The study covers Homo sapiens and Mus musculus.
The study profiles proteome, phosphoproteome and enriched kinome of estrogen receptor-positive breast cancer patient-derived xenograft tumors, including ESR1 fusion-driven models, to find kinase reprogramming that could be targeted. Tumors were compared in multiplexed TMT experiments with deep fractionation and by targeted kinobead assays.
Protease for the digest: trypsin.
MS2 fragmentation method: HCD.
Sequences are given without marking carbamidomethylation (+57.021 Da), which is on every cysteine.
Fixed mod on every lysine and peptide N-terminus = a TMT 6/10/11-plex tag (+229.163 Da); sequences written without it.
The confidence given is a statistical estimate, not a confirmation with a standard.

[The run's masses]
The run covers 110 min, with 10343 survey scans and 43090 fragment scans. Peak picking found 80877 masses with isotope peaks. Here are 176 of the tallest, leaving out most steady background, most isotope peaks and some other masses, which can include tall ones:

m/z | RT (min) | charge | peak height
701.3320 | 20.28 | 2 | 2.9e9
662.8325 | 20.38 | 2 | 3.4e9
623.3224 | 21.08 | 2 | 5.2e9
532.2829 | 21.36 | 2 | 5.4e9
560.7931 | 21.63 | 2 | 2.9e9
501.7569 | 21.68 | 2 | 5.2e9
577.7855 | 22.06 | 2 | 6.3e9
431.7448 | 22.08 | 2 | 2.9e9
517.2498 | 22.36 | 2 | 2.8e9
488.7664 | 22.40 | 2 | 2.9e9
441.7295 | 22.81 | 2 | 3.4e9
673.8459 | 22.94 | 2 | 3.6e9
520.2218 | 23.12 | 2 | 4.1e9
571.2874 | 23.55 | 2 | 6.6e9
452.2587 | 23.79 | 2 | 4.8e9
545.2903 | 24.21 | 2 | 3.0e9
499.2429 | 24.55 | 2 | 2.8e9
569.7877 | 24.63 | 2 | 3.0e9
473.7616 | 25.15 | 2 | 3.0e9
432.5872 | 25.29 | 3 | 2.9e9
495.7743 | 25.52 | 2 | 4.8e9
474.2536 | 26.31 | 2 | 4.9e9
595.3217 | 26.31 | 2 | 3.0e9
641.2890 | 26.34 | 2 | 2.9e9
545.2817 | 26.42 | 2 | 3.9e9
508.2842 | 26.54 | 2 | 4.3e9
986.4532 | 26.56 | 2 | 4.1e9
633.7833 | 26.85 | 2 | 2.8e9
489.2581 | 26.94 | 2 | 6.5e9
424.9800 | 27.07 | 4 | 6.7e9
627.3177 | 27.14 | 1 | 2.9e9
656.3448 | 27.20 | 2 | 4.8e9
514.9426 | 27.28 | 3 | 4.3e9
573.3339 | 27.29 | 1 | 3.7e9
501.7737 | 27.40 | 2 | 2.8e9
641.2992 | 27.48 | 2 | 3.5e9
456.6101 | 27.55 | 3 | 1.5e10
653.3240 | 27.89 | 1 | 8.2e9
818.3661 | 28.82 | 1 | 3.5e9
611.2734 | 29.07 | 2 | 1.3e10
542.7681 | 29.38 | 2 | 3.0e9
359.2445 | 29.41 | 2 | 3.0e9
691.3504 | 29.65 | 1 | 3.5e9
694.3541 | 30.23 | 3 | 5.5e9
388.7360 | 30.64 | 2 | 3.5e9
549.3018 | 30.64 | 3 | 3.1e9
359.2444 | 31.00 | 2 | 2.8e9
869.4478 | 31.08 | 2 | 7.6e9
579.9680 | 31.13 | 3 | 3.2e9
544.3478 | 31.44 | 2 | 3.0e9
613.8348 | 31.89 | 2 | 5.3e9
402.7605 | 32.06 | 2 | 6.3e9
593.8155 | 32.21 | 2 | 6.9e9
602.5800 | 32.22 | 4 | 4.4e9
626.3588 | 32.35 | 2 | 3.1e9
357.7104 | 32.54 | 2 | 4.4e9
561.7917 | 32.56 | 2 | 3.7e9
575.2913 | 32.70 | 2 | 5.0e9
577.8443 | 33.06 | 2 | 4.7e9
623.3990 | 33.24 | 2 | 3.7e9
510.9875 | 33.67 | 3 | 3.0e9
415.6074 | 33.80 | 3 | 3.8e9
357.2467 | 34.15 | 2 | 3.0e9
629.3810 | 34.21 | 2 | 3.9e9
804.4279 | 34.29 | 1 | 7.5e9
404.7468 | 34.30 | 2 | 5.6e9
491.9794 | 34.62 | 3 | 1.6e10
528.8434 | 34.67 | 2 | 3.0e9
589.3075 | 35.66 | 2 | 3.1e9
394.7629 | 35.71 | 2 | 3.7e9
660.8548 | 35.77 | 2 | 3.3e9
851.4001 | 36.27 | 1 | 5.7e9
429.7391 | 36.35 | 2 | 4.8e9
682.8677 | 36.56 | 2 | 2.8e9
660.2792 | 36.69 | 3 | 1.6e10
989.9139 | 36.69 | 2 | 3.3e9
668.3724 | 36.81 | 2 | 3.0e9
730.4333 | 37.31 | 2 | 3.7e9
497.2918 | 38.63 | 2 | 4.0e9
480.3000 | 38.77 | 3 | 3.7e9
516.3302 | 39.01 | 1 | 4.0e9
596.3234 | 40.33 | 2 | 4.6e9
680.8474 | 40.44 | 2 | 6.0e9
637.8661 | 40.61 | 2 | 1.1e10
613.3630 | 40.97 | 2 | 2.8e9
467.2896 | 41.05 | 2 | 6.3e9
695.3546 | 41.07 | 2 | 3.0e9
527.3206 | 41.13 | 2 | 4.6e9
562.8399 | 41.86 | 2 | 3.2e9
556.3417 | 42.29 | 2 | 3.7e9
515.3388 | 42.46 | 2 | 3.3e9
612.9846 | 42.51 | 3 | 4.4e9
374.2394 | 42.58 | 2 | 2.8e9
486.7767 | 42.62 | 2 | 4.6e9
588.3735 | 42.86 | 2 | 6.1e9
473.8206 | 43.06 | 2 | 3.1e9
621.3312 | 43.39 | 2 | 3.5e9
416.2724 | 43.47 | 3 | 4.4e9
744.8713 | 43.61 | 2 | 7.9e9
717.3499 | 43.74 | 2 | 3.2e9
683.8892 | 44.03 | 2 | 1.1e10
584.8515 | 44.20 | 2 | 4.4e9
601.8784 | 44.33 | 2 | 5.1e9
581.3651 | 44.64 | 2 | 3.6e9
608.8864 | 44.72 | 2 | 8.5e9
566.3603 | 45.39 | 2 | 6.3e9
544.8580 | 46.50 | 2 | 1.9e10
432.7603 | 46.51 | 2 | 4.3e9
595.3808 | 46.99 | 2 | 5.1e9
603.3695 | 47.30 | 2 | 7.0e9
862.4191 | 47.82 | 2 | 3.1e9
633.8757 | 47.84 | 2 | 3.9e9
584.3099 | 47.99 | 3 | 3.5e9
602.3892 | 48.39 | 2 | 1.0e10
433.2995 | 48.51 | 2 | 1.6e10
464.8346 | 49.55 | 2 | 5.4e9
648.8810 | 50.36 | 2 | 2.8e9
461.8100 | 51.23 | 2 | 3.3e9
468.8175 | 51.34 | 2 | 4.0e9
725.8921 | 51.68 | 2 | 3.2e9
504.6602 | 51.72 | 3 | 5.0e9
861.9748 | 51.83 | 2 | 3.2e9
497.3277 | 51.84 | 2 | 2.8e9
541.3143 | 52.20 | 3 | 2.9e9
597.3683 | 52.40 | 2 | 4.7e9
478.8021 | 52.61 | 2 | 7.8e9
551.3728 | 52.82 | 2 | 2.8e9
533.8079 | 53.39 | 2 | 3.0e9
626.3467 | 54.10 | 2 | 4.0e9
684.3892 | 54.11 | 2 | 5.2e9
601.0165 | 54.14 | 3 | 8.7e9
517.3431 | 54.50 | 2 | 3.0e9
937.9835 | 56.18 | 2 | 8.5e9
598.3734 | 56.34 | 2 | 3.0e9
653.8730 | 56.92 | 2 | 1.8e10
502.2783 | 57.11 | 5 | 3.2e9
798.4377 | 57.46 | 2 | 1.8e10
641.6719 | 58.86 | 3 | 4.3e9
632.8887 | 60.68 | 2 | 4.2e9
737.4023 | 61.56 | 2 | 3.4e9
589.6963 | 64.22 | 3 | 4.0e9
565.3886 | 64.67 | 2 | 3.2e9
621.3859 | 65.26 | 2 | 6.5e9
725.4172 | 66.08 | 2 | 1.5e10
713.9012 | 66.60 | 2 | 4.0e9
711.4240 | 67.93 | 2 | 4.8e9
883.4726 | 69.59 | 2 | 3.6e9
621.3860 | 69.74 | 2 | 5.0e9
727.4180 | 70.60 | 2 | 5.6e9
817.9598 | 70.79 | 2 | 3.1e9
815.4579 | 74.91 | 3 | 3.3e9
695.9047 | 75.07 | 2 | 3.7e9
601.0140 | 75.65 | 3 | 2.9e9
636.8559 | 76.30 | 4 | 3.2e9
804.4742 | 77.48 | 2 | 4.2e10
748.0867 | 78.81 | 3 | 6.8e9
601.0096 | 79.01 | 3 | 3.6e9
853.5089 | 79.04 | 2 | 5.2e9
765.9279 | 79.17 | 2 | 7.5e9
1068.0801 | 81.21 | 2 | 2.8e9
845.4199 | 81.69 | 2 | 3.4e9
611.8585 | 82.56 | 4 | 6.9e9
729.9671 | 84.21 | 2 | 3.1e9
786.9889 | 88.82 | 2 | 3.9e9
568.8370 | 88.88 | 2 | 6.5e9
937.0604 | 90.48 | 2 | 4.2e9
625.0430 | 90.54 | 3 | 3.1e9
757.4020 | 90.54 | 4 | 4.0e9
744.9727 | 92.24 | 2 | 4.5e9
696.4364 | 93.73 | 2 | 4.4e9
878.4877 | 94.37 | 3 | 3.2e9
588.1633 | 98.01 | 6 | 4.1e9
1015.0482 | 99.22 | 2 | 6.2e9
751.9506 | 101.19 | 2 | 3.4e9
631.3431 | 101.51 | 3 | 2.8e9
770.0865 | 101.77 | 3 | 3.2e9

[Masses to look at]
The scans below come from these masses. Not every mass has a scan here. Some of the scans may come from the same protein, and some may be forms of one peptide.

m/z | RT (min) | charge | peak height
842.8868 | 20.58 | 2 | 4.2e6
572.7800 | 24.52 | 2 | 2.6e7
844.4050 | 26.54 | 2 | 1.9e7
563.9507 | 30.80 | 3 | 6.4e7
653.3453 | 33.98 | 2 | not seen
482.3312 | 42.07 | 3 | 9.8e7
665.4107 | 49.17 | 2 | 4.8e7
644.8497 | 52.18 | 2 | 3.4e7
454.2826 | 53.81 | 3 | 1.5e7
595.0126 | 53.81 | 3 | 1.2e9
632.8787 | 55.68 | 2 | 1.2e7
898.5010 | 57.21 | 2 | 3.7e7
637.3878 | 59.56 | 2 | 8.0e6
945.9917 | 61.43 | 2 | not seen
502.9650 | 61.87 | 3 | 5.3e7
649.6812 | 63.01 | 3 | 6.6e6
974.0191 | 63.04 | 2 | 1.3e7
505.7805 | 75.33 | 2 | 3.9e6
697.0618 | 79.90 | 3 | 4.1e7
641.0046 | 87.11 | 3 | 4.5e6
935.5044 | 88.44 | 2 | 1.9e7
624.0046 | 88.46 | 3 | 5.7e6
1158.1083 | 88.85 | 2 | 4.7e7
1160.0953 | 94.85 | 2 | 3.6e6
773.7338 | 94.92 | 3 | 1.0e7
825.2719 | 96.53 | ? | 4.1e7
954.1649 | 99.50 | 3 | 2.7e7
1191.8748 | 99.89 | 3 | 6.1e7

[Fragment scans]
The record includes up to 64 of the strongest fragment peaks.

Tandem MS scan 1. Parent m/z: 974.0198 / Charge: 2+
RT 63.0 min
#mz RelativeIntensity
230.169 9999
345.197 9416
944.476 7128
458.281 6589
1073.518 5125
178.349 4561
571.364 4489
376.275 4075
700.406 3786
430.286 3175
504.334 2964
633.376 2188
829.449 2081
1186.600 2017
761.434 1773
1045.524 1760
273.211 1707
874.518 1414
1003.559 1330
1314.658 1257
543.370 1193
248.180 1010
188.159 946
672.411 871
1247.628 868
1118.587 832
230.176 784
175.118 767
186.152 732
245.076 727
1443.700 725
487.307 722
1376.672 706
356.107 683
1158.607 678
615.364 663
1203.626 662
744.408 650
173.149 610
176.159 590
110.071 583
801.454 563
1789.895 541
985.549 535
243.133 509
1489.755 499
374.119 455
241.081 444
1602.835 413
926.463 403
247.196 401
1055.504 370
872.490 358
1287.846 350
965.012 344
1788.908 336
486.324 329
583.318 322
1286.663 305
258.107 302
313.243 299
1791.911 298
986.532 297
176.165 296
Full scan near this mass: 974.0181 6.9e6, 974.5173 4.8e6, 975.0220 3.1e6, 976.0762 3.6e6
Peak assignments:
y1: 376.275
y2: 504.334
y3: 633.376
y4: 761.434
y5: 874.518
y6: 1003.559
y7: 1118.587
y8: 1247.628
y9: 1376.672
y10: 1489.755
y11: 1602.835
b1: 345.197
b2: 458.281
b3: 571.364
b4: 700.406
b5: 829.449
b6: 944.476
b7: 1073.518
b8: 1186.600
b9: 1314.658
b10: 1443.700
y2-H2O: 486.324
y2-NH3: 487.307
y3-H2O: 615.364
y4-NH3: 744.408
y6-H2O: 985.549
y6-NH3: 986.532
b6-H2O: 926.463
b7-H2O: 1055.504
a2: 430.286
a3: 543.370
a4: 672.411
a5: 801.454
a7: 1045.524
a8: 1158.607
a9: 1286.663
parent-H2O^2: 965.012
internal LE: 243.133
internal ED: 245.076
internal QE: 258.107
internal EED-H2O: 356.107
internal EED: 374.119
tag ion: 230.169
Shortlist: {"DLLEEDELQEQK": "99%"}

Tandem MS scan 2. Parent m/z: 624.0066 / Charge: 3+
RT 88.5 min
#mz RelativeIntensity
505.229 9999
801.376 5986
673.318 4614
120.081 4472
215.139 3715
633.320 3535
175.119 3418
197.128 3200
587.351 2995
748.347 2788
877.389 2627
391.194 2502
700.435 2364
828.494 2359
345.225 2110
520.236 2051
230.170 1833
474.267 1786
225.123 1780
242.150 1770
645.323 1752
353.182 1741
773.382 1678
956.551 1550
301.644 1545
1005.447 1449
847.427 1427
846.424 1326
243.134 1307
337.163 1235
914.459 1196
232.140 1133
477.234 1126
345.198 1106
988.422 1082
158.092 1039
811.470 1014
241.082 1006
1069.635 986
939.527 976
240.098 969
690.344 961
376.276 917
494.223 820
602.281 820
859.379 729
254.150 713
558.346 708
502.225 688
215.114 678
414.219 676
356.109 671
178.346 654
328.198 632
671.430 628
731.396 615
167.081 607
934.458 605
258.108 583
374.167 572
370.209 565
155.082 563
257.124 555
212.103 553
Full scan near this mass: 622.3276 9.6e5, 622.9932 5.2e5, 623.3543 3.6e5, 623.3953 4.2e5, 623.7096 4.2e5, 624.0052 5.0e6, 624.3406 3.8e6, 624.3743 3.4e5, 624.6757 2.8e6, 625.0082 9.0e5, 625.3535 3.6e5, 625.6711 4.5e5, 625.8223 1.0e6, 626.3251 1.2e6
Peak assignments:
y1: 175.119
y2: 232.140
y3: 345.225
y4: 474.267
y5: 587.351
y6: 700.435
y7: 828.494
y8: 956.551
y9: 1069.635
b1: 345.198
b2: 505.229
b3: 602.281
b4: 673.318
b5: 801.376
b6: 914.459
y1-NH3: 158.092
y2-NH3: 215.114
y3-NH3: 328.198
y7-NH3: 811.470
y8-NH3: 939.527
a2: 477.234
a4: 645.323
a5: 773.382
internal LE-CO: 215.139
internal LE-H2O: 225.123
internal QL: 242.150
internal LE: 243.134
internal QQ: 257.124
internal QLQ: 370.209
tag ion: 230.170
Shortlist: {"DCPAQLQQLLELGR": "99%"}

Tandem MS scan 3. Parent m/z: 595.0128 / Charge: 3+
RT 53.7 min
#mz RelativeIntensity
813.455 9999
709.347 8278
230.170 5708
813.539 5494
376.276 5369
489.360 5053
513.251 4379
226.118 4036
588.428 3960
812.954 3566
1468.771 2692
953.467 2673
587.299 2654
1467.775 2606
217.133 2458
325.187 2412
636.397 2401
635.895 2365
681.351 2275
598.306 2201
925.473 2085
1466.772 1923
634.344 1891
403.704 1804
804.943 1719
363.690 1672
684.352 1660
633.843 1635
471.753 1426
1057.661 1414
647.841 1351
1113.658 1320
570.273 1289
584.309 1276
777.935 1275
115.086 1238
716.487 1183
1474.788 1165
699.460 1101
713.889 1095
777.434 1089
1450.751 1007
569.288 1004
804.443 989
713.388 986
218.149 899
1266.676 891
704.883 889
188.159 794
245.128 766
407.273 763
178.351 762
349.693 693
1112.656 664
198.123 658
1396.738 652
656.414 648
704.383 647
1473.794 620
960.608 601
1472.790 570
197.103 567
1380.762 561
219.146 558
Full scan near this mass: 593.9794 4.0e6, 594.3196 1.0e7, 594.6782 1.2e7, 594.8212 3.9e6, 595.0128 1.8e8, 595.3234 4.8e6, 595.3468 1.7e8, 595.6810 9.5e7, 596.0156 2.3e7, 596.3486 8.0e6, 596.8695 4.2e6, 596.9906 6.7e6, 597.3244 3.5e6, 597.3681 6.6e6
Peak assignments:
y1: 376.276
y2: 489.360
y3: 588.428
y4: 716.487
y5: 813.539
y5^2: 407.273
y6: 960.608
y7: 1057.661
y9^2: 635.895
b3: 513.251
b4: 570.273
b5^2: 363.690
b9^2: 598.306
b10^2: 647.841
b11^2: 704.383
y4-NH3: 699.460
b5-NH3: 709.347
b6-NH3^2: 403.704
b7-NH3: 953.467
internal PQ-CO: 198.123
internal PF-CO: 217.133
internal PQ: 226.118
internal PF: 245.128
internal PQV: 325.187
tag ion: 230.170
y9^2+i: 636.397
b11^2+i: 704.883
Shortlist: {"AD(-h2o)DGRPFPQVIK": "45%", "ADD(-h2o)GRPFPQVIK": "45%"}

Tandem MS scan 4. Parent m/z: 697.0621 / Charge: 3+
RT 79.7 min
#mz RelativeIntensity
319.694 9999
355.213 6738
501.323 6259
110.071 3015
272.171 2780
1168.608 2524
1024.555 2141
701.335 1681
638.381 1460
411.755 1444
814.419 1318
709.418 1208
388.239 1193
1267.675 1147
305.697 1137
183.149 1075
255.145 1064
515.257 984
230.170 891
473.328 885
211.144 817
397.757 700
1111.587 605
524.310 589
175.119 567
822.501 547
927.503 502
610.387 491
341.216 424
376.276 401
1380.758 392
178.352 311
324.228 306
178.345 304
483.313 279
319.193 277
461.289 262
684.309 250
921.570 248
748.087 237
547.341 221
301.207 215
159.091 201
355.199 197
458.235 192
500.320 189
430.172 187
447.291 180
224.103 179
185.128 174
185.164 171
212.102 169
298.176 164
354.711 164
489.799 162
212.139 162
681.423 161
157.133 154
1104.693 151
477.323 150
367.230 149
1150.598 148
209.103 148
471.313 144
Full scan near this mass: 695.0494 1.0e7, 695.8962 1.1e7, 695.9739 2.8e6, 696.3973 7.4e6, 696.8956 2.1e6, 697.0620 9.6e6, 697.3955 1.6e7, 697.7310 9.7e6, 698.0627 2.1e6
Peak assignments:
y1: 175.119
y2: 272.171
y4: 458.235
y5: 515.257
y6: 701.335
y7: 814.419
y8: 927.503
y9: 1024.555
y10: 1111.587
y11: 1168.608
y12: 1267.675
y13: 1380.758
b1: 301.207
b2: 388.239
b3: 501.323
b4: 638.381
b4^2: 319.694
b5: 709.418
b5^2: 355.213
b6: 822.501
b6^2: 411.755
b7: 921.570
b7^2: 461.289
b8^2: 489.799
y2-NH3: 255.145
y6-NH3: 684.309
y11-H2O: 1150.598
b3-H2O: 483.313
b9-H2O^2: 524.310
a3: 473.328
a4: 610.387
a5: 681.423
internal AL-CO: 157.133
internal PI-CO: 183.149
internal AL: 185.128
internal HA: 209.103
internal PI: 211.144
internal SPI: 298.176
internal PII: 324.228
internal ALVG: 341.216
internal GSPI: 355.199
internal WGGE: 430.172
immonium H: 110.071
immonium W: 159.091
tag ion: 230.170
Shortlist: {"ASLHALVGSPIIWGGEPR": "99%"}

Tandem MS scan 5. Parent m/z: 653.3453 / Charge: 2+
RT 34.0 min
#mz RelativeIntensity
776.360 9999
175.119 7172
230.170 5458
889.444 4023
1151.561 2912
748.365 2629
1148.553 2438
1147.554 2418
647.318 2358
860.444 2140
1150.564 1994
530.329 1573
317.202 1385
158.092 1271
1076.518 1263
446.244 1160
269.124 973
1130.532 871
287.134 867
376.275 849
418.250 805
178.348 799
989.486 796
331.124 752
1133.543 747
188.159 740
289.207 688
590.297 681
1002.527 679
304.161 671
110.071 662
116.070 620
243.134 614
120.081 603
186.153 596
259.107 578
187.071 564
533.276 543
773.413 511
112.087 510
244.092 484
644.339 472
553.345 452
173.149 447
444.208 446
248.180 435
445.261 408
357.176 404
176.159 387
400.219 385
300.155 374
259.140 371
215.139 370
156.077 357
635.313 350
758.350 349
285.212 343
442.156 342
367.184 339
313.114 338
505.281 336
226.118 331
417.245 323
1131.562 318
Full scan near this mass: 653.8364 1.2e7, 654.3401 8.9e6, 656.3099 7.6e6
Peak assignments:
y1: 175.119
y2: 304.161
y3: 417.245
y4: 530.329
y7: 773.413
y8: 860.444
y9: 989.486
b1: 317.202
b2: 446.244
b3: 533.276
b4: 590.297
b5: 647.318
b6: 776.360
b7: 889.444
b8: 1002.527
b9: 1131.562
y1-NH3: 158.092
y2-NH3: 287.134
y3-NH3: 400.219
b6-H2O: 758.350
a1: 289.207
a2: 418.250
a3: 505.281
a6: 748.365
parent-H2O^2: 644.339
internal GE: 187.071
internal EL-CO: 215.139
internal EL: 243.134
internal GGE: 244.092
internal GEL: 300.155
internal ESGG: 331.124
internal GGEL: 357.176
immonium R-NH3: 112.087
tag ion: 230.170
Shortlist: {"SESGGELIER": "99%"}

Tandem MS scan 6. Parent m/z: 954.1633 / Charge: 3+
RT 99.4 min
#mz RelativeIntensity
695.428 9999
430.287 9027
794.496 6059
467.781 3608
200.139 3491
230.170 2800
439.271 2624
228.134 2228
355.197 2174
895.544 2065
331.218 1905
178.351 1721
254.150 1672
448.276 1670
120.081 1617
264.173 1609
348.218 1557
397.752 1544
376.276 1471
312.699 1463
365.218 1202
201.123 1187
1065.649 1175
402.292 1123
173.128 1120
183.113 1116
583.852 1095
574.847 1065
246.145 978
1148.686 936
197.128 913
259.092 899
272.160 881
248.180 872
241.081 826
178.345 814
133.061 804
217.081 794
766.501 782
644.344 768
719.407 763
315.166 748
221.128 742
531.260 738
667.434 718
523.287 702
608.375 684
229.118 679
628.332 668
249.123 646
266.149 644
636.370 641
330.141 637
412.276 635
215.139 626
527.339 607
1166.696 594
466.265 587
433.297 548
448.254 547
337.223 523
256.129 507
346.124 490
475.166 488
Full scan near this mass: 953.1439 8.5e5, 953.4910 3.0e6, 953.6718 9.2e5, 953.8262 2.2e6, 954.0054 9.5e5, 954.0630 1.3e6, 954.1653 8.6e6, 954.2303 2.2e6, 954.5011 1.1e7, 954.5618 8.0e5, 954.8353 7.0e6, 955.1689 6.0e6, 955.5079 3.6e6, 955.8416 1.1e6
Peak assignments:
y1: 133.061
y2: 246.145
b1: 331.218
b2: 430.287
b3: 527.339
b5: 695.428
b6: 794.496
b7: 895.544
b9: 1065.649
b10: 1166.696
y2-H2O: 228.134
y2-NH3: 229.118
b2-H2O: 412.276
b10-H2O: 1148.686
a2: 402.292
a5: 667.434
a6: 766.501
internal VT-CO: 173.128
internal VT-H2O: 183.113
internal VP: 197.128
internal VT: 201.123
internal IT: 215.139
internal SE: 217.081
internal TF-CO: 221.128
internal EE-H2O: 241.081
internal TF: 249.123
internal AVT-H2O: 254.150
internal EE: 259.092
internal PPA: 266.149
internal AVT: 272.160
internal SIN: 315.166
internal SGGQ: 330.141
internal SEE: 346.124
internal VPPA: 365.218
internal PPAVT: 466.265
internal SEEE: 475.166
internal PPAVTG: 523.287
immonium F: 120.081
tag ion: 230.170
Shortlist: {"TVPPAVTGITFLSGGQSEEEASINLN": "90%"}

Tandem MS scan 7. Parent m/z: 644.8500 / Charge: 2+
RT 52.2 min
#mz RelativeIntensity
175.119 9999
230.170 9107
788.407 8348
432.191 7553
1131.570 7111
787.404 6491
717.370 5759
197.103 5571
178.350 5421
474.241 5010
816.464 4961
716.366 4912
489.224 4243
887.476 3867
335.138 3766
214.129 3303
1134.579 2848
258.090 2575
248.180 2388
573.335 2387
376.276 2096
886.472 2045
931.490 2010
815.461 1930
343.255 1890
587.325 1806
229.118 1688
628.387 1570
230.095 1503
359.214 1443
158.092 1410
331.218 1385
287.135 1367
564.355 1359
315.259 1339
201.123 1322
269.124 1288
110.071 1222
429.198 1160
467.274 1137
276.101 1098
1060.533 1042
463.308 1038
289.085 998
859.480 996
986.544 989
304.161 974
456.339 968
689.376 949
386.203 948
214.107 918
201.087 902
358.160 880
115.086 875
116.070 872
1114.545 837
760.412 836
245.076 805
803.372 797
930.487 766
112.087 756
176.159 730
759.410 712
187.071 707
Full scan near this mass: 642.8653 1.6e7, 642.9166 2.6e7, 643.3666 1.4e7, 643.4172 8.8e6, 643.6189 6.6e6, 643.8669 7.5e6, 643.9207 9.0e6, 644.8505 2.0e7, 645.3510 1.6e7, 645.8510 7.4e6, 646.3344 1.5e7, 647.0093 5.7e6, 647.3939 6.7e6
Peak assignments:
y1: 175.119
y2: 304.161
y5: 573.335
y7: 815.461
y8: 930.487
b1: 359.214
b2: 474.241
b3: 587.325
b4: 716.366
b5: 787.404
b6: 886.472
y1-NH3: 158.092
y2-NH3: 287.135
y3-NH3: 386.203
a1: 331.218
a5: 759.410
internal DLE: 358.160
internal DLEA: 429.198
immonium R-NH3: 112.087
tag ion: 230.170
Shortlist: {"EDLEAVVER": "99%"}

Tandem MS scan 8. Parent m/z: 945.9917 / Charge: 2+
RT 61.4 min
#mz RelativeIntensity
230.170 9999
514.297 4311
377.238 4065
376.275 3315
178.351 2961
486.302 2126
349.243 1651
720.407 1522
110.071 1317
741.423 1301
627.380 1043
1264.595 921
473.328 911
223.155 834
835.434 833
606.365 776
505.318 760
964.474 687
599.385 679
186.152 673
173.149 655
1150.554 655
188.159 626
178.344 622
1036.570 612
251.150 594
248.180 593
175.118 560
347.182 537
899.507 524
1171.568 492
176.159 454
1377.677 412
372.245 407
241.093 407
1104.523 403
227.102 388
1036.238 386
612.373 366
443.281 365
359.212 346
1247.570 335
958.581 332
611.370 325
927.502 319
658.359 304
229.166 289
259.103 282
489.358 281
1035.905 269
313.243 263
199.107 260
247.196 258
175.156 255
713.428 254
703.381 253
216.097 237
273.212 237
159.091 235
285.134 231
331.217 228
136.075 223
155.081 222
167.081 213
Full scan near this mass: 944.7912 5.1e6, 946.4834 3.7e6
Peak assignments:
y1: 376.275
y2: 505.318
y3: 606.365
y4: 720.407
y5: 835.434
y6: 964.474
y7: 1150.554
y8: 1264.595
y9: 1377.677
b1: 377.238
b2: 514.297
b3: 627.380
b4: 741.423
b5: 927.502
b7: 1171.568
y4-NH3: 703.381
y8-NH3: 1247.570
a1: 349.243
a2: 486.302
a3: 599.385
a4: 713.428
a5: 899.507
internal NT: 216.097
internal HI-CO: 223.155
internal HI: 251.150
immonium H: 110.071
immonium W: 159.091
tag ion: 230.170
Shortlist: {"FHINWEDNTEK": "99%"}

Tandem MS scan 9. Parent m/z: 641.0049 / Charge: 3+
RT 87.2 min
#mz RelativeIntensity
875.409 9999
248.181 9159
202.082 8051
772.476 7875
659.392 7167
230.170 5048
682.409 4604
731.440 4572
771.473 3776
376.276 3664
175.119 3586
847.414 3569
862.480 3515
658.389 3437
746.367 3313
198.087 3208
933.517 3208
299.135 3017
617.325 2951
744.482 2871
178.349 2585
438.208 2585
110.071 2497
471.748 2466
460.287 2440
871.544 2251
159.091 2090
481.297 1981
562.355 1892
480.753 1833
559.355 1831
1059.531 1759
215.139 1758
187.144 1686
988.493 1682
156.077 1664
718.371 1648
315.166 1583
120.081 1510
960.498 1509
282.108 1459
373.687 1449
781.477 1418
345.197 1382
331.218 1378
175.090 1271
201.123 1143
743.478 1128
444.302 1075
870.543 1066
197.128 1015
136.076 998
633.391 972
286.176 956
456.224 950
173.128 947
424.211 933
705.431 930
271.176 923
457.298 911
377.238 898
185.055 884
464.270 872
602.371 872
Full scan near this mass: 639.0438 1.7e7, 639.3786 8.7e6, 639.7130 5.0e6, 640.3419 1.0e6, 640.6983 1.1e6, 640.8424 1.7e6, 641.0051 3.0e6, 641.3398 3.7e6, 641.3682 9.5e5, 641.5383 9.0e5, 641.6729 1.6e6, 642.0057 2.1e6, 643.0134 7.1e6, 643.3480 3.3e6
Peak assignments:
y1: 175.119
y4: 460.287
y5: 559.355
y7: 731.440
y8: 862.480
y9: 933.517
b1: 377.238
b2: 464.270
b3: 617.325
b4: 746.367
b4^2: 373.687
b5: 875.409
b5^2: 438.208
b6: 988.493
b7: 1059.531
y2-NH3: 271.176
a4: 718.371
a5: 847.414
a6: 960.498
internal TAL: 286.176
immonium H: 110.071
immonium F: 120.081
tag ion: 230.170
Shortlist: {"FSH(ox)EEIAMATVTALR": "90%"}

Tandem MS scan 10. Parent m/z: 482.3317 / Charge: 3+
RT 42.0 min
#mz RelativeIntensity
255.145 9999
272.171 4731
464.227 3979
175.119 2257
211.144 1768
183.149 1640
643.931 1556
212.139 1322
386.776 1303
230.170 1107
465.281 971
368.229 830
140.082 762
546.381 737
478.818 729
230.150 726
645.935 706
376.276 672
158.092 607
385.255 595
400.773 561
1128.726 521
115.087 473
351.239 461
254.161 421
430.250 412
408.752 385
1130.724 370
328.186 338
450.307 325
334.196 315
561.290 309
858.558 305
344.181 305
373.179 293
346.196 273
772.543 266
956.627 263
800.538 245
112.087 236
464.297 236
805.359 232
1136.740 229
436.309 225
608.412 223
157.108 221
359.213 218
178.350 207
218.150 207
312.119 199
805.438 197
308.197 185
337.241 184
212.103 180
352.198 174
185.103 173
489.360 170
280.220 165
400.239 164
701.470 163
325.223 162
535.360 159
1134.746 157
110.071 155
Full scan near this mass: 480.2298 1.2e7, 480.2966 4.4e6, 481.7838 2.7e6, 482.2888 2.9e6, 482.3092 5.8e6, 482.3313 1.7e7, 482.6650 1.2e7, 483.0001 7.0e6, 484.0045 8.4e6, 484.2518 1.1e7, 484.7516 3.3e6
Peak assignments:
y1: 376.276
y2: 489.360
y3: 546.381
y7: 858.558
b3: 701.470
b3^2: 351.239
b4: 800.538
b4^2: 400.773
b5^2: 450.307
b6: 956.627
b6^2: 478.818
b7^2: 535.360
a4: 772.543
tag ion: 230.170
Shortlist: {"KGGVVGIK": "85%"}

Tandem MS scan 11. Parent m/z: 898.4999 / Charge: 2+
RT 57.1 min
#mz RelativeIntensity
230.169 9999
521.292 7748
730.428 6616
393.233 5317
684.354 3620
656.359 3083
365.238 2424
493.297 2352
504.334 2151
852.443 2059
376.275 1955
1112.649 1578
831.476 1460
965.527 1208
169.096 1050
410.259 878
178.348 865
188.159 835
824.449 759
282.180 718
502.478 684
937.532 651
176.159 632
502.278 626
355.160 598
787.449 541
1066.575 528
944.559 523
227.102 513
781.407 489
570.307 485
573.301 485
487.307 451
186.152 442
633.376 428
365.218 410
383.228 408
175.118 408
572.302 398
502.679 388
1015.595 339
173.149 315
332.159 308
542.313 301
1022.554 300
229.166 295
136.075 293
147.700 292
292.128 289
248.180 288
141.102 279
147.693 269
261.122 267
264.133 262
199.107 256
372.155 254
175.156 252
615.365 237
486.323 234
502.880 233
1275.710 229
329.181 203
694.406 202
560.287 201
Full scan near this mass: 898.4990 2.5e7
Peak assignments:
y1: 376.275
y2: 504.334
y3: 633.376
y4: 730.428
y5: 831.476
y6: 944.559
y7: 1015.595
y8: 1112.649
y9: 1275.710
b1: 393.233
b2: 521.292
b3: 684.354
b4: 781.407
b5: 852.443
b6: 965.527
b7: 1066.575
y2-H2O: 486.323
y2-NH3: 487.307
y3-H2O: 615.365
a1: 365.238
a2: 493.297
a3: 656.359
a5: 824.449
a6: 937.532
internal PA-CO: 141.102
internal PA: 169.096
internal TP: 199.107
internal PE: 227.102
internal YP: 261.122
internal QY-CO: 264.133
internal PAL: 282.180
internal QY: 292.128
internal YPA: 332.159
internal PEQ: 355.160
internal PALT: 383.228
immonium Y: 136.075
tag ion: 230.169
Shortlist: {"YQYPALTPEQK": "99%"}

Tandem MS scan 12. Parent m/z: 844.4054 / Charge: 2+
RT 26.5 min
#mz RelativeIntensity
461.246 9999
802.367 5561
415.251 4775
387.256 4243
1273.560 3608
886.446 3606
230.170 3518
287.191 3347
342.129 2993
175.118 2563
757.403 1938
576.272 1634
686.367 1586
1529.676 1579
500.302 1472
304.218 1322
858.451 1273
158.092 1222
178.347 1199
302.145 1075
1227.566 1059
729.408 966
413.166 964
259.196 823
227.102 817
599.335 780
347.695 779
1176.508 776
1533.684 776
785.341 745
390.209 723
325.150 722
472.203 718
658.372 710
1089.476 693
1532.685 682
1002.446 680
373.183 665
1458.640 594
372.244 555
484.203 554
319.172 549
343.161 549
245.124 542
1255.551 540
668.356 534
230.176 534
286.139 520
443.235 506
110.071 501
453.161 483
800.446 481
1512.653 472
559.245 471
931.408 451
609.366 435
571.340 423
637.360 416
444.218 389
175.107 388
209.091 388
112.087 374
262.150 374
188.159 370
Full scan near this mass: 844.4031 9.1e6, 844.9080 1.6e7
Peak assignments:
y1: 175.118
y2: 262.150
y3: 319.172
y4: 390.209
y5: 461.246
y6: 576.272
y8: 802.367
y9: 931.408
y10: 1002.446
y11: 1089.476
y12: 1176.508
y13: 1273.560
b1: 287.191
b2: 415.251
b4: 599.335
b5: 686.367
b6: 757.403
b7: 886.446
b10: 1227.566
y1-NH3: 158.092
y2-NH3: 245.124
y3-NH3: 302.145
y4-NH3: 373.183
y5-H2O: 443.235
y5-NH3: 444.218
y6-NH3: 559.245
y8-NH3: 785.341
y13-H2O: 1255.551
b5-H2O: 668.356
a1: 259.196
a2: 387.256
a4: 571.340
a5: 658.372
a6: 729.408
a7: 858.451
internal EP-H2O: 209.091
internal EP: 227.102
internal PED: 342.129
internal PSSA: 343.161
internal PEDA: 413.166
internal PSSAE: 472.203
internal PEDAA: 484.203
immonium R-NH3: 112.087
tag ion: 230.170
Shortlist: {"GQPSSAEPEDAAGSR": "99%"}

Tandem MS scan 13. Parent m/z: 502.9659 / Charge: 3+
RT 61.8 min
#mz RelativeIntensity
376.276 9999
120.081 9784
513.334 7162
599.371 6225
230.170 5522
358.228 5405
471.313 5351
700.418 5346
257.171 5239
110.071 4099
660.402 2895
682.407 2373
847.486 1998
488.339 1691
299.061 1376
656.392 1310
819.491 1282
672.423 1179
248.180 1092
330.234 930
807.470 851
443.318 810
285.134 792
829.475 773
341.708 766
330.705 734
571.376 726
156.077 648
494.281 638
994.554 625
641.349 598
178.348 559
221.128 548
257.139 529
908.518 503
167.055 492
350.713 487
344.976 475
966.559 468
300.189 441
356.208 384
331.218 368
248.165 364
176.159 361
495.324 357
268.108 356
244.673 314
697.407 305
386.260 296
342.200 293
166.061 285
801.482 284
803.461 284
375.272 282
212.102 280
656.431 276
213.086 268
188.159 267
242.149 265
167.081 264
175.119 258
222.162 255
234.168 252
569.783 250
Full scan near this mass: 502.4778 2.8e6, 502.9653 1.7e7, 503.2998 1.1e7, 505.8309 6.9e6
Peak assignments:
y1: 376.276
y2: 513.334
y2^2: 257.171
y3: 660.402
y3^2: 330.705
y4: 807.470
y5: 908.518
b1: 358.228
b2: 471.313
b3: 599.371
b4: 700.418
b5: 847.486
b6: 994.554
y2-H2O: 495.324
b4-H2O: 682.407
b5-H2O: 829.475
a1: 330.234
a2: 443.318
a3: 571.376
a4: 672.423
a5: 819.491
a6: 966.559
internal LQ: 242.149
internal FH-CO: 257.139
internal FH: 285.134
immonium H: 110.071
immonium F: 120.081
tag ion: 230.170
Shortlist: {"QLQTFFHK": "90%", "QIQTFFHK": "10%"}

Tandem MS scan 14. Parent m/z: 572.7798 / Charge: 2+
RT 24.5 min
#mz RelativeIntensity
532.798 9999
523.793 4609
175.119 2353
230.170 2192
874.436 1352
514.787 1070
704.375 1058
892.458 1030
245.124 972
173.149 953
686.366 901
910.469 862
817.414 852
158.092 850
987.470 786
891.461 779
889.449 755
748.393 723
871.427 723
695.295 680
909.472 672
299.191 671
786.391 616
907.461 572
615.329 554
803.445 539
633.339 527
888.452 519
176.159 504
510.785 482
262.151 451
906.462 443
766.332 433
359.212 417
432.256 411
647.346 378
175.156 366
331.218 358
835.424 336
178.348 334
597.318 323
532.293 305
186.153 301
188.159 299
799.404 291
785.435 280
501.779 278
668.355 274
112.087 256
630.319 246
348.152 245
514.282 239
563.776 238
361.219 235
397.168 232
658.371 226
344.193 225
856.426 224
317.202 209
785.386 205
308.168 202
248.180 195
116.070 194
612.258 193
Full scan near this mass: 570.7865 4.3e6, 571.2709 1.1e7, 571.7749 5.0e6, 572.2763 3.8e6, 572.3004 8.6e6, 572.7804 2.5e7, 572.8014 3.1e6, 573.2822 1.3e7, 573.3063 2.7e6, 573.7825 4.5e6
Peak assignments:
y1: 175.119
y2: 262.151
y3: 361.219
y4: 432.256
y6: 647.346
y7: 748.393
b1: 397.168
b3: 612.258
y1-NH3: 158.092
y2-NH3: 245.124
y3-NH3: 344.193
y6-NH3: 630.319
b3-H3PO4: 514.282
b4-H3PO4: 615.329
b4-H2O: 695.295
b5-H3PO4: 686.366
b5-H2O: 766.332
b6-H3PO4: 785.435
parent-H3PO4^2: 523.793
parent-H2O^2: 563.776
immonium R-NH3: 112.087
tag ion: 230.170
Shortlist: {"S(ph)TNTAVSR": "95%"}

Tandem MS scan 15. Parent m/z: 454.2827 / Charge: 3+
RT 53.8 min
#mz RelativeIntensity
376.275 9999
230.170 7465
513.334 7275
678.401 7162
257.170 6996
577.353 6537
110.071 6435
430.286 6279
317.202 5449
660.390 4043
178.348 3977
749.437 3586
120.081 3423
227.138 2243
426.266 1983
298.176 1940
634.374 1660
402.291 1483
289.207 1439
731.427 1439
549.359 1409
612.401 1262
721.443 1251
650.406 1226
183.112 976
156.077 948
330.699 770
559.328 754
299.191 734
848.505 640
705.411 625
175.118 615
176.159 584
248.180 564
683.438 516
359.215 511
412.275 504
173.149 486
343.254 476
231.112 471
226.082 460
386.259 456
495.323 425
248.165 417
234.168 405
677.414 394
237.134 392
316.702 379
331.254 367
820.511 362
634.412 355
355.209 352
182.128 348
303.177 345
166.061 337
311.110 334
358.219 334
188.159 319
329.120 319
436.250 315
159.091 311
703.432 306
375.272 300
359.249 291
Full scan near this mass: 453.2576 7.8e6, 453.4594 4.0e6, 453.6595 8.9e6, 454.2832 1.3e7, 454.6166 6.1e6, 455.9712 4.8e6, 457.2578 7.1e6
Peak assignments:
y1: 376.275
y2: 513.334
y2^2: 257.170
y3: 612.401
y4: 683.438
b1: 317.202
b2: 430.286
b3: 577.353
b4: 678.401
b5: 749.437
b6: 848.505
y1-NH3: 359.249
y2-H2O: 495.323
b2-H2O: 412.275
b4-H2O: 660.390
b5-H2O: 731.427
a1: 289.207
a2: 402.291
a3: 549.359
a4: 650.406
a5: 721.443
a6: 820.511
internal VH: 237.134
immonium H: 110.071
immonium F: 120.081
tag ion: 230.170
Shortlist: {"SLFTAVHK": "99%"}

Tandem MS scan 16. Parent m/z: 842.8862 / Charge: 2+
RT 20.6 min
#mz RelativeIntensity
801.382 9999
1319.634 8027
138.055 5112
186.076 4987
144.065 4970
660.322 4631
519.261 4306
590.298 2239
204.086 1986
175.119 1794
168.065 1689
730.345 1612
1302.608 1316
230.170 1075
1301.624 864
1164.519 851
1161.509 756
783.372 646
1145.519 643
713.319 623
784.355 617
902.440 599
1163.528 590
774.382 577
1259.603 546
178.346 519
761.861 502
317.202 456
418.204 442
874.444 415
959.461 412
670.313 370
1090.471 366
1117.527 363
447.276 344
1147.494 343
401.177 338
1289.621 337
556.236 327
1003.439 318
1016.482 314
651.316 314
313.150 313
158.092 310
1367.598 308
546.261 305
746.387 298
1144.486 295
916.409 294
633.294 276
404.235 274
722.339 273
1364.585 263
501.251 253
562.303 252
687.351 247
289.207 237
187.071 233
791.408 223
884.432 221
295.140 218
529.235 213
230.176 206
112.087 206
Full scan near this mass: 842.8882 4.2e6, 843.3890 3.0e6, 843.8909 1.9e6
Peak assignments:
y1: 175.119
y4: 418.204
y5: 546.261
y6: 633.294
y7: 730.345
y8: 801.382
y9: 916.409
y10: 1003.439
b1: 317.202
b2: 404.235
b3: 519.261
b4: 590.298
b5: 687.351
b6: 774.382
b7: 902.440
b8: 959.461
b9: 1016.482
b10: 1145.519
y1-NH3: 158.092
y4-NH3: 401.177
y5-NH3: 529.235
y7-NH3: 713.319
y8-H2O: 783.372
y8-NH3: 784.355
b3-H2O: 501.251
b7-H2O: 884.432
a1: 289.207
a4: 562.303
a6: 746.387
a7: 874.444
a10: 1117.527
HexNAc fragment oxonium: 138.055
HexNAc fragment oxonium: 144.065
HexNAc-2H2O oxonium: 168.065
HexNAc-H2O oxonium: 186.076
HexNAc oxonium: 204.086
Y0^2: 660.322
Y1^2: 761.861
Y0: 1319.634
internal DA: 187.071
internal PSQ-H2O: 295.140
internal PSQ: 313.150
internal PSQGGE: 556.236
immonium R-NH3: 112.087
tag ion: 230.170
Shortlist: {"SSDAPSQGGER, carrying O-linked sugar of composition HexNAc1Hex1 (+365.132 Da) at an undetermined site": "90%"}

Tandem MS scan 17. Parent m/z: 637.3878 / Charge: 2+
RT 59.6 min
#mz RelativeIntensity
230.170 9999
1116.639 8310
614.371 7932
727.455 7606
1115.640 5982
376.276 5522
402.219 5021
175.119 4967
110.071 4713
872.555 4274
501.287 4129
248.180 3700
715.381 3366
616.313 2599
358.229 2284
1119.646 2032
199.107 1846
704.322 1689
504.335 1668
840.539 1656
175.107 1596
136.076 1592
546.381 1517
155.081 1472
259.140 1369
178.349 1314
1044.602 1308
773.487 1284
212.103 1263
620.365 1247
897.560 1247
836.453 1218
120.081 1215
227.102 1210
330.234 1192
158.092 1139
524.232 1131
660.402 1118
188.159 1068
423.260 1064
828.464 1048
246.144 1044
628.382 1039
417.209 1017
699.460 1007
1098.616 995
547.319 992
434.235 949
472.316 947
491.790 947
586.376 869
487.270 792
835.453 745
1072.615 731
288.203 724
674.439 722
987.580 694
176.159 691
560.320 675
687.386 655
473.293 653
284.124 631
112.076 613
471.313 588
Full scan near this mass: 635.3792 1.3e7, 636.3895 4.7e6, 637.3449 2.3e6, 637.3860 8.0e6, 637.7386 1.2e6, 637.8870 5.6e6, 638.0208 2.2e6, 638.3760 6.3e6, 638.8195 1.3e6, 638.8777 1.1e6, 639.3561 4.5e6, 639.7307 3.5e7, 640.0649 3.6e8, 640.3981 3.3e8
Peak assignments:
y1: 175.119
y4: 434.235
y5: 547.319
y6: 660.402
y7: 773.487
y8: 872.555
y9: 987.580
b2: 402.219
b3: 501.287
b4: 614.371
b5: 727.455
b6: 840.539
b7: 897.560
y1-NH3: 158.092
y2-NH3: 259.140
y4-NH3: 417.209
a3: 473.293
a4: 586.376
a5: 699.460
parent-H2O^2: 628.382
tag ion: 230.170
Shortlist: {"GDVILIGTTR": "99%"}

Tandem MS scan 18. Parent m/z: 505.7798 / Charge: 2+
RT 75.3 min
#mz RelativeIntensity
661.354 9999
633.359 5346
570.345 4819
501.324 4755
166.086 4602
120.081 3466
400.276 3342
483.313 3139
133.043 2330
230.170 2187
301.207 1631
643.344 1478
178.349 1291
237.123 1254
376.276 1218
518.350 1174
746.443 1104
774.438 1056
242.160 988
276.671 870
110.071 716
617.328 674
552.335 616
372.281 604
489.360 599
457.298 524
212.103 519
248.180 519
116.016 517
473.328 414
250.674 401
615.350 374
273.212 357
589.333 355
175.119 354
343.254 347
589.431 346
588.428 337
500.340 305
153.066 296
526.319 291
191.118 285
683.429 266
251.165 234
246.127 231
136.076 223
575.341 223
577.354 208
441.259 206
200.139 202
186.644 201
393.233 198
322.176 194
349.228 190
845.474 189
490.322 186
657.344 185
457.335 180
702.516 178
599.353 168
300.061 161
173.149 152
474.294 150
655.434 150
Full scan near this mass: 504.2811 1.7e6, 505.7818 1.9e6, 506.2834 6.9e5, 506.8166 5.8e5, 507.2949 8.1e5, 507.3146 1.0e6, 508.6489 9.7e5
Peak assignments:
y1: 166.086
y2: 237.123
b1: 301.207
b2: 400.276
b3: 501.324
b4: 661.354
b5: 774.438
b6: 845.474
b3-H2O: 483.313
b4-H2O: 643.344
a1: 273.212
a2: 372.281
a3: 473.328
a4: 633.359
a5: 746.443
immonium F: 120.081
immonium C(cam): 133.043
tag ion: 230.170
Shortlist: {"AVTCIAF": "98%"}

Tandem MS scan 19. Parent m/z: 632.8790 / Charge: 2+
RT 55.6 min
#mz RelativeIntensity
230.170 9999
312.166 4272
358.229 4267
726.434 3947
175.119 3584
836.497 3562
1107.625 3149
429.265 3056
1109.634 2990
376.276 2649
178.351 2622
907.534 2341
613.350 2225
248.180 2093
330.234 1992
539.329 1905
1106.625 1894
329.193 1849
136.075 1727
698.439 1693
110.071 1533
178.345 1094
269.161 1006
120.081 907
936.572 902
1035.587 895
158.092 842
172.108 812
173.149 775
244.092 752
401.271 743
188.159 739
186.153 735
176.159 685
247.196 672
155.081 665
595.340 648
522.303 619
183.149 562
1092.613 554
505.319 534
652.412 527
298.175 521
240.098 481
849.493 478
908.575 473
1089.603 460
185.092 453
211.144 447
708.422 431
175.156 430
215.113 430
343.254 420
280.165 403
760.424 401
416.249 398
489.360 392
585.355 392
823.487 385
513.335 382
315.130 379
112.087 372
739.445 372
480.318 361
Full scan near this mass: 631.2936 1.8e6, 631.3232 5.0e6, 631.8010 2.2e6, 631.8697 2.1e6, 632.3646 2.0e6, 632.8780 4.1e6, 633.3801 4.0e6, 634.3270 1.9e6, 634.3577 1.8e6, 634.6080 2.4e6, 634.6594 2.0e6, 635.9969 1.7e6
Peak assignments:
y1: 175.119
y3: 329.193
y5: 539.329
y6: 652.412
y7: 739.445
y8: 836.497
y9: 907.534
b1: 358.229
b2: 429.265
b4: 613.350
b5: 726.434
b6: 823.487
b7: 936.572
y1-NH3: 158.092
y2-NH3: 215.113
y3-NH3: 312.166
y5-NH3: 522.303
b4-H2O: 595.340
b5-H2O: 708.422
a1: 330.234
a2: 401.271
a4: 585.355
a5: 698.439
a7: 908.575
internal PG: 155.081
internal LP-CO: 183.149
internal PS: 185.092
internal LP: 211.144
internal PSL-H2O: 280.165
internal PSL: 298.175
immonium R-NH3: 112.087
tag ion: 230.170
Shortlist: {"QAPSLPLPGR": "99%"}

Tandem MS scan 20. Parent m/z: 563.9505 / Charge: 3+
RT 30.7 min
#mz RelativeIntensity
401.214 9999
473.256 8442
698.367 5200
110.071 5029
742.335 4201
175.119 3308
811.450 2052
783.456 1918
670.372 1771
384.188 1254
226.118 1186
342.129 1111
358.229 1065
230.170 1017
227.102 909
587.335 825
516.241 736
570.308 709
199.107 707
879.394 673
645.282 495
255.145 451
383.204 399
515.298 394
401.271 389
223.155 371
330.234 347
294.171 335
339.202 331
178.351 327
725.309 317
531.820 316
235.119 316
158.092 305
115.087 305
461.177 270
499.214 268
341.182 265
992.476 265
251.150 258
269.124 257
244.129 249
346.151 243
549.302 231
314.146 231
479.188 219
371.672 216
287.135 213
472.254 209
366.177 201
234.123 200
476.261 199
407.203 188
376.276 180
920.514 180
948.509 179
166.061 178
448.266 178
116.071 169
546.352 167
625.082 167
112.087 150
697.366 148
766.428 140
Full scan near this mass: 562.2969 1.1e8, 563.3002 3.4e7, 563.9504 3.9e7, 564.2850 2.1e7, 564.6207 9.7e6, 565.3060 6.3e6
Peak assignments:
y1: 175.119
y3: 401.214
y4: 516.241
y5: 645.282
y6: 742.335
y6^2: 371.672
y7: 879.394
y8: 992.476
b1: 358.229
b2: 473.256
b3: 570.308
b4: 698.367
b5: 811.450
b6: 948.509
y1-NH3: 158.092
y2-NH3: 287.135
y3-H2O: 383.204
y3-NH3: 384.188
y4-NH3: 499.214
y6-NH3: 725.309
a1: 330.234
a4: 670.372
a5: 783.456
a6: 920.514
internal PE-CO: 199.107
internal LH-CO: 223.155
internal PQ: 226.118
internal PE: 227.102
internal HP: 235.119
internal LH: 251.150
internal PQL: 339.202
internal PED: 342.129
internal PQLH: 476.261
internal HPED: 479.188
immonium H: 110.071
immonium R-NH3: 112.087
tag ion: 230.170
Shortlist: {"QDPQLHPEDPER": "99%"}

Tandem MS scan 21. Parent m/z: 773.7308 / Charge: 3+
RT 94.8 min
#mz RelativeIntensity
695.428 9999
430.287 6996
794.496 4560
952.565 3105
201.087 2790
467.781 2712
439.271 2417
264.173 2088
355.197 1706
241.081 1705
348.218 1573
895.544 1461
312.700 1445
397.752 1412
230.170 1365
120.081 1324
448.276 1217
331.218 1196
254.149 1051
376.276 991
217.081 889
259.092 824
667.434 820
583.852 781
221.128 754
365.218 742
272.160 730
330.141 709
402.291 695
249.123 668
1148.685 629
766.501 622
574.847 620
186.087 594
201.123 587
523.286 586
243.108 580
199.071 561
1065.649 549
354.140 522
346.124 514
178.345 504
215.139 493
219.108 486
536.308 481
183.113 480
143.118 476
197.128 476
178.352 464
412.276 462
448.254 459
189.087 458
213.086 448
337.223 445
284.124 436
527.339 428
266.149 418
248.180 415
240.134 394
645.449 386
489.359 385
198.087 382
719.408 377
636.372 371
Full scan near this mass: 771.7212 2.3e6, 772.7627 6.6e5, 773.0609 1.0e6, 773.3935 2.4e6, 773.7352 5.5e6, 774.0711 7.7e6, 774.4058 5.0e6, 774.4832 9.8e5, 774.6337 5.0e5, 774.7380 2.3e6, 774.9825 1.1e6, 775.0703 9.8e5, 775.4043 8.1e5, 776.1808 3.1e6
Relative to scan 6, the neutral mass is about 541.30 Da lighter. Shared peaks include scan 6's b1, b2, b3, b5, b6, b7 and b9.
Peak assignments:
b1: 331.218
b2: 430.287
b3: 527.339
b5: 695.428
b6: 794.496
b7: 895.544
b8: 952.565
b9: 1065.649
y2-H2O: 201.087
b2-H2O: 412.276
b10-H2O: 1148.685
a2: 402.291
a5: 667.434
a6: 766.501
internal VT-H2O: 183.113
internal GQ: 186.087
internal SE-CO: 189.087
internal VP: 197.128
internal SE-H2O: 199.071
internal VT: 201.123
internal IT: 215.139
internal SE: 217.081
internal TF-CO: 221.128
internal EE-H2O: 241.081
internal GGQ: 243.108
internal TF: 249.123
internal AVT-H2O: 254.149
internal EE: 259.092
internal PPA: 266.149
internal AVT: 272.160
internal SGGQ: 330.141
internal SEE: 346.124
internal VPPA: 365.218
internal PPAVTG: 523.286
immonium F: 120.081
tag ion: 230.170
Shortlist: {"TVPPAVTGITFLSGGQSEEEA": "90%"}

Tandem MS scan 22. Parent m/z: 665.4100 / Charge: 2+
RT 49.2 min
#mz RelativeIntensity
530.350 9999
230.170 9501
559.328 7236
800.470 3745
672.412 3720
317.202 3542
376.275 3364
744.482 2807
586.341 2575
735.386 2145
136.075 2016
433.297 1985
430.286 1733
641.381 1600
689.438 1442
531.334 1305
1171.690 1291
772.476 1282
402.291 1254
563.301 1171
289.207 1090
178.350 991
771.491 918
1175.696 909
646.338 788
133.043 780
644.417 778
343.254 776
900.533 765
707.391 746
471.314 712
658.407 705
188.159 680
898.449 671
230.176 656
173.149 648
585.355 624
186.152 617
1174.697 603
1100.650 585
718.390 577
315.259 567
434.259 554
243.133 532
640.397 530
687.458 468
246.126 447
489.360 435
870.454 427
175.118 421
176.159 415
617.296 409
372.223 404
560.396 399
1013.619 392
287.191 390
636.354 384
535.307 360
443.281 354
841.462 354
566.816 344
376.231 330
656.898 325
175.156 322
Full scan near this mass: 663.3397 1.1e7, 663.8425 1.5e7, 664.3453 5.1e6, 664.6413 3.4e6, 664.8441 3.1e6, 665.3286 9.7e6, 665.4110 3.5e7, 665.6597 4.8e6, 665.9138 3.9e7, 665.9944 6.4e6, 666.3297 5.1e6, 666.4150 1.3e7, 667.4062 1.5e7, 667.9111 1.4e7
Peak assignments:
y1: 376.275
y2: 489.360
y3: 560.396
y5: 744.482
b1: 343.254
b2: 471.314
b3: 586.341
b6: 841.462
a1: 315.259
parent-NH3^2: 656.898
tag ion: 230.170
Shortlist: {"LQDPSAIK": "90%"}

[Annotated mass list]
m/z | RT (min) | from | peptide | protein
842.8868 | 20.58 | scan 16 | SSDAPSQGGER with O-linked sugar of composition HexNAc1Hex1 (+365.132 Da); the site is not settled | Loxl1
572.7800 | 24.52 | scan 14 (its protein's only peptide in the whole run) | S(ph)TNTAVSR | ARGLU1 (rests on one peptide)
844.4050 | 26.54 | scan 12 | GQPSSAEPEDAAGSR | TNFAIP2
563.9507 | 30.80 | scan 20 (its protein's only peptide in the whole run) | QDPQLHPEDPER | MRPL28 (rests on one peptide)
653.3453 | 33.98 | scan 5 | SESGGELIER | GMPR2
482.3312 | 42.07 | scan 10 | KGGVVGIK | ALDOA
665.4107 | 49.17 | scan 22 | LQDPSAIK | TNFAIP2
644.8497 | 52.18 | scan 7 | EDLEAVVER | TNFAIP2
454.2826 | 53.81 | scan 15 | SLFTAVHK | GMPR2
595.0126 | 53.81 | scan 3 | AD(-h2o)DGRPFPQVIK (site uncertain) | ALDOA
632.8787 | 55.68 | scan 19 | QAPSLPLPGR | Loxl1
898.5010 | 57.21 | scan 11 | YQYPALTPEQK | ALDOA
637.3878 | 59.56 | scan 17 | GDVILIGTTR | EML1
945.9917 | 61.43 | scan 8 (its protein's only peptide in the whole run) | FHINWEDNTEK | ASF1A (rests on one peptide)
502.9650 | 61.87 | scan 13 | QLQTFFHK | ACOT1 (or a close relative)
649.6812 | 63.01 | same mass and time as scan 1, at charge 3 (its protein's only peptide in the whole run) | DLLEEDELQEQK | Ptpn23 (rests on one peptide)
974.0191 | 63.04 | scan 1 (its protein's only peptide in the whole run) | DLLEEDELQEQK | Ptpn23 (rests on one peptide)
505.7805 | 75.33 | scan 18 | AVTCIAF | EML1
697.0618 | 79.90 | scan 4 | ASLHALVGSPIIWGGEPR | ACOT1 (or a close relative)
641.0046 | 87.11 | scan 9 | FSH(ox)EEIAMATVTALR | ALDOA
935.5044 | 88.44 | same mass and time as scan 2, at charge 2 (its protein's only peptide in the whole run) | DCPAQLQQLLELGR | HFE (rests on one peptide)
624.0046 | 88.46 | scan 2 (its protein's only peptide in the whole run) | DCPAQLQQLLELGR | HFE (rests on one peptide)
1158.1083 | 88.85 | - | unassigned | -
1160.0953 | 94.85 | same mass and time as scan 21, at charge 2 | TVPPAVTGITFLSGGQSEEEA | ALDOA
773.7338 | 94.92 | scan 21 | TVPPAVTGITFLSGGQSEEEA | ALDOA
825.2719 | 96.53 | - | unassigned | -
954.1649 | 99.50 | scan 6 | TVPPAVTGITFLSGGQSEEEASINLN | ALDOA
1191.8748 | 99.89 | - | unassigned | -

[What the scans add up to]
- Scans 3, 6, 9, 10, 11 and 21: 6 peptides of Fructose-bisphosphate aldolase A (ALDOA, P04075, Homo sapiens). These scans cover residues 3-13, 88-99, 101-108, 244-258 and 260-285 of its 364 residues.
- Scans 4 and 13: 2 peptides of Acyl-coenzyme A thioesterase 1 (ACOT1, Q86TX2, Homo sapiens). These scans cover residues 372-389 and 401-408 of its 421 residues. Each could also come from a close relative.
- Scans 5 and 15: 2 peptides of GMP reductase 2 (GMPR2, Q9P2T1, Homo sapiens). These scans cover residues 71-78 and 249-258 of its 348 residues.
- Scans 7, 12 and 22: 3 peptides of Tumor necrosis factor alpha-induced protein 2 (TNFAIP2, Q03169, Homo sapiens). These scans cover residues 55-69, 226-234 and 587-594 of its 654 residues.
- Scans 16 and 19: 2 peptides of Lysyl oxidase homolog 1 (Loxl1, P97873, Mus musculus). These scans cover residues 96-105 and 369-379 of its 607 residues.
- Scans 17 and 18: 2 peptides of Echinoderm microtubule-associated protein-like 1 (EML1, O00423, Homo sapiens). These scans cover residues 327-333 and 514-523 of its 815 residues.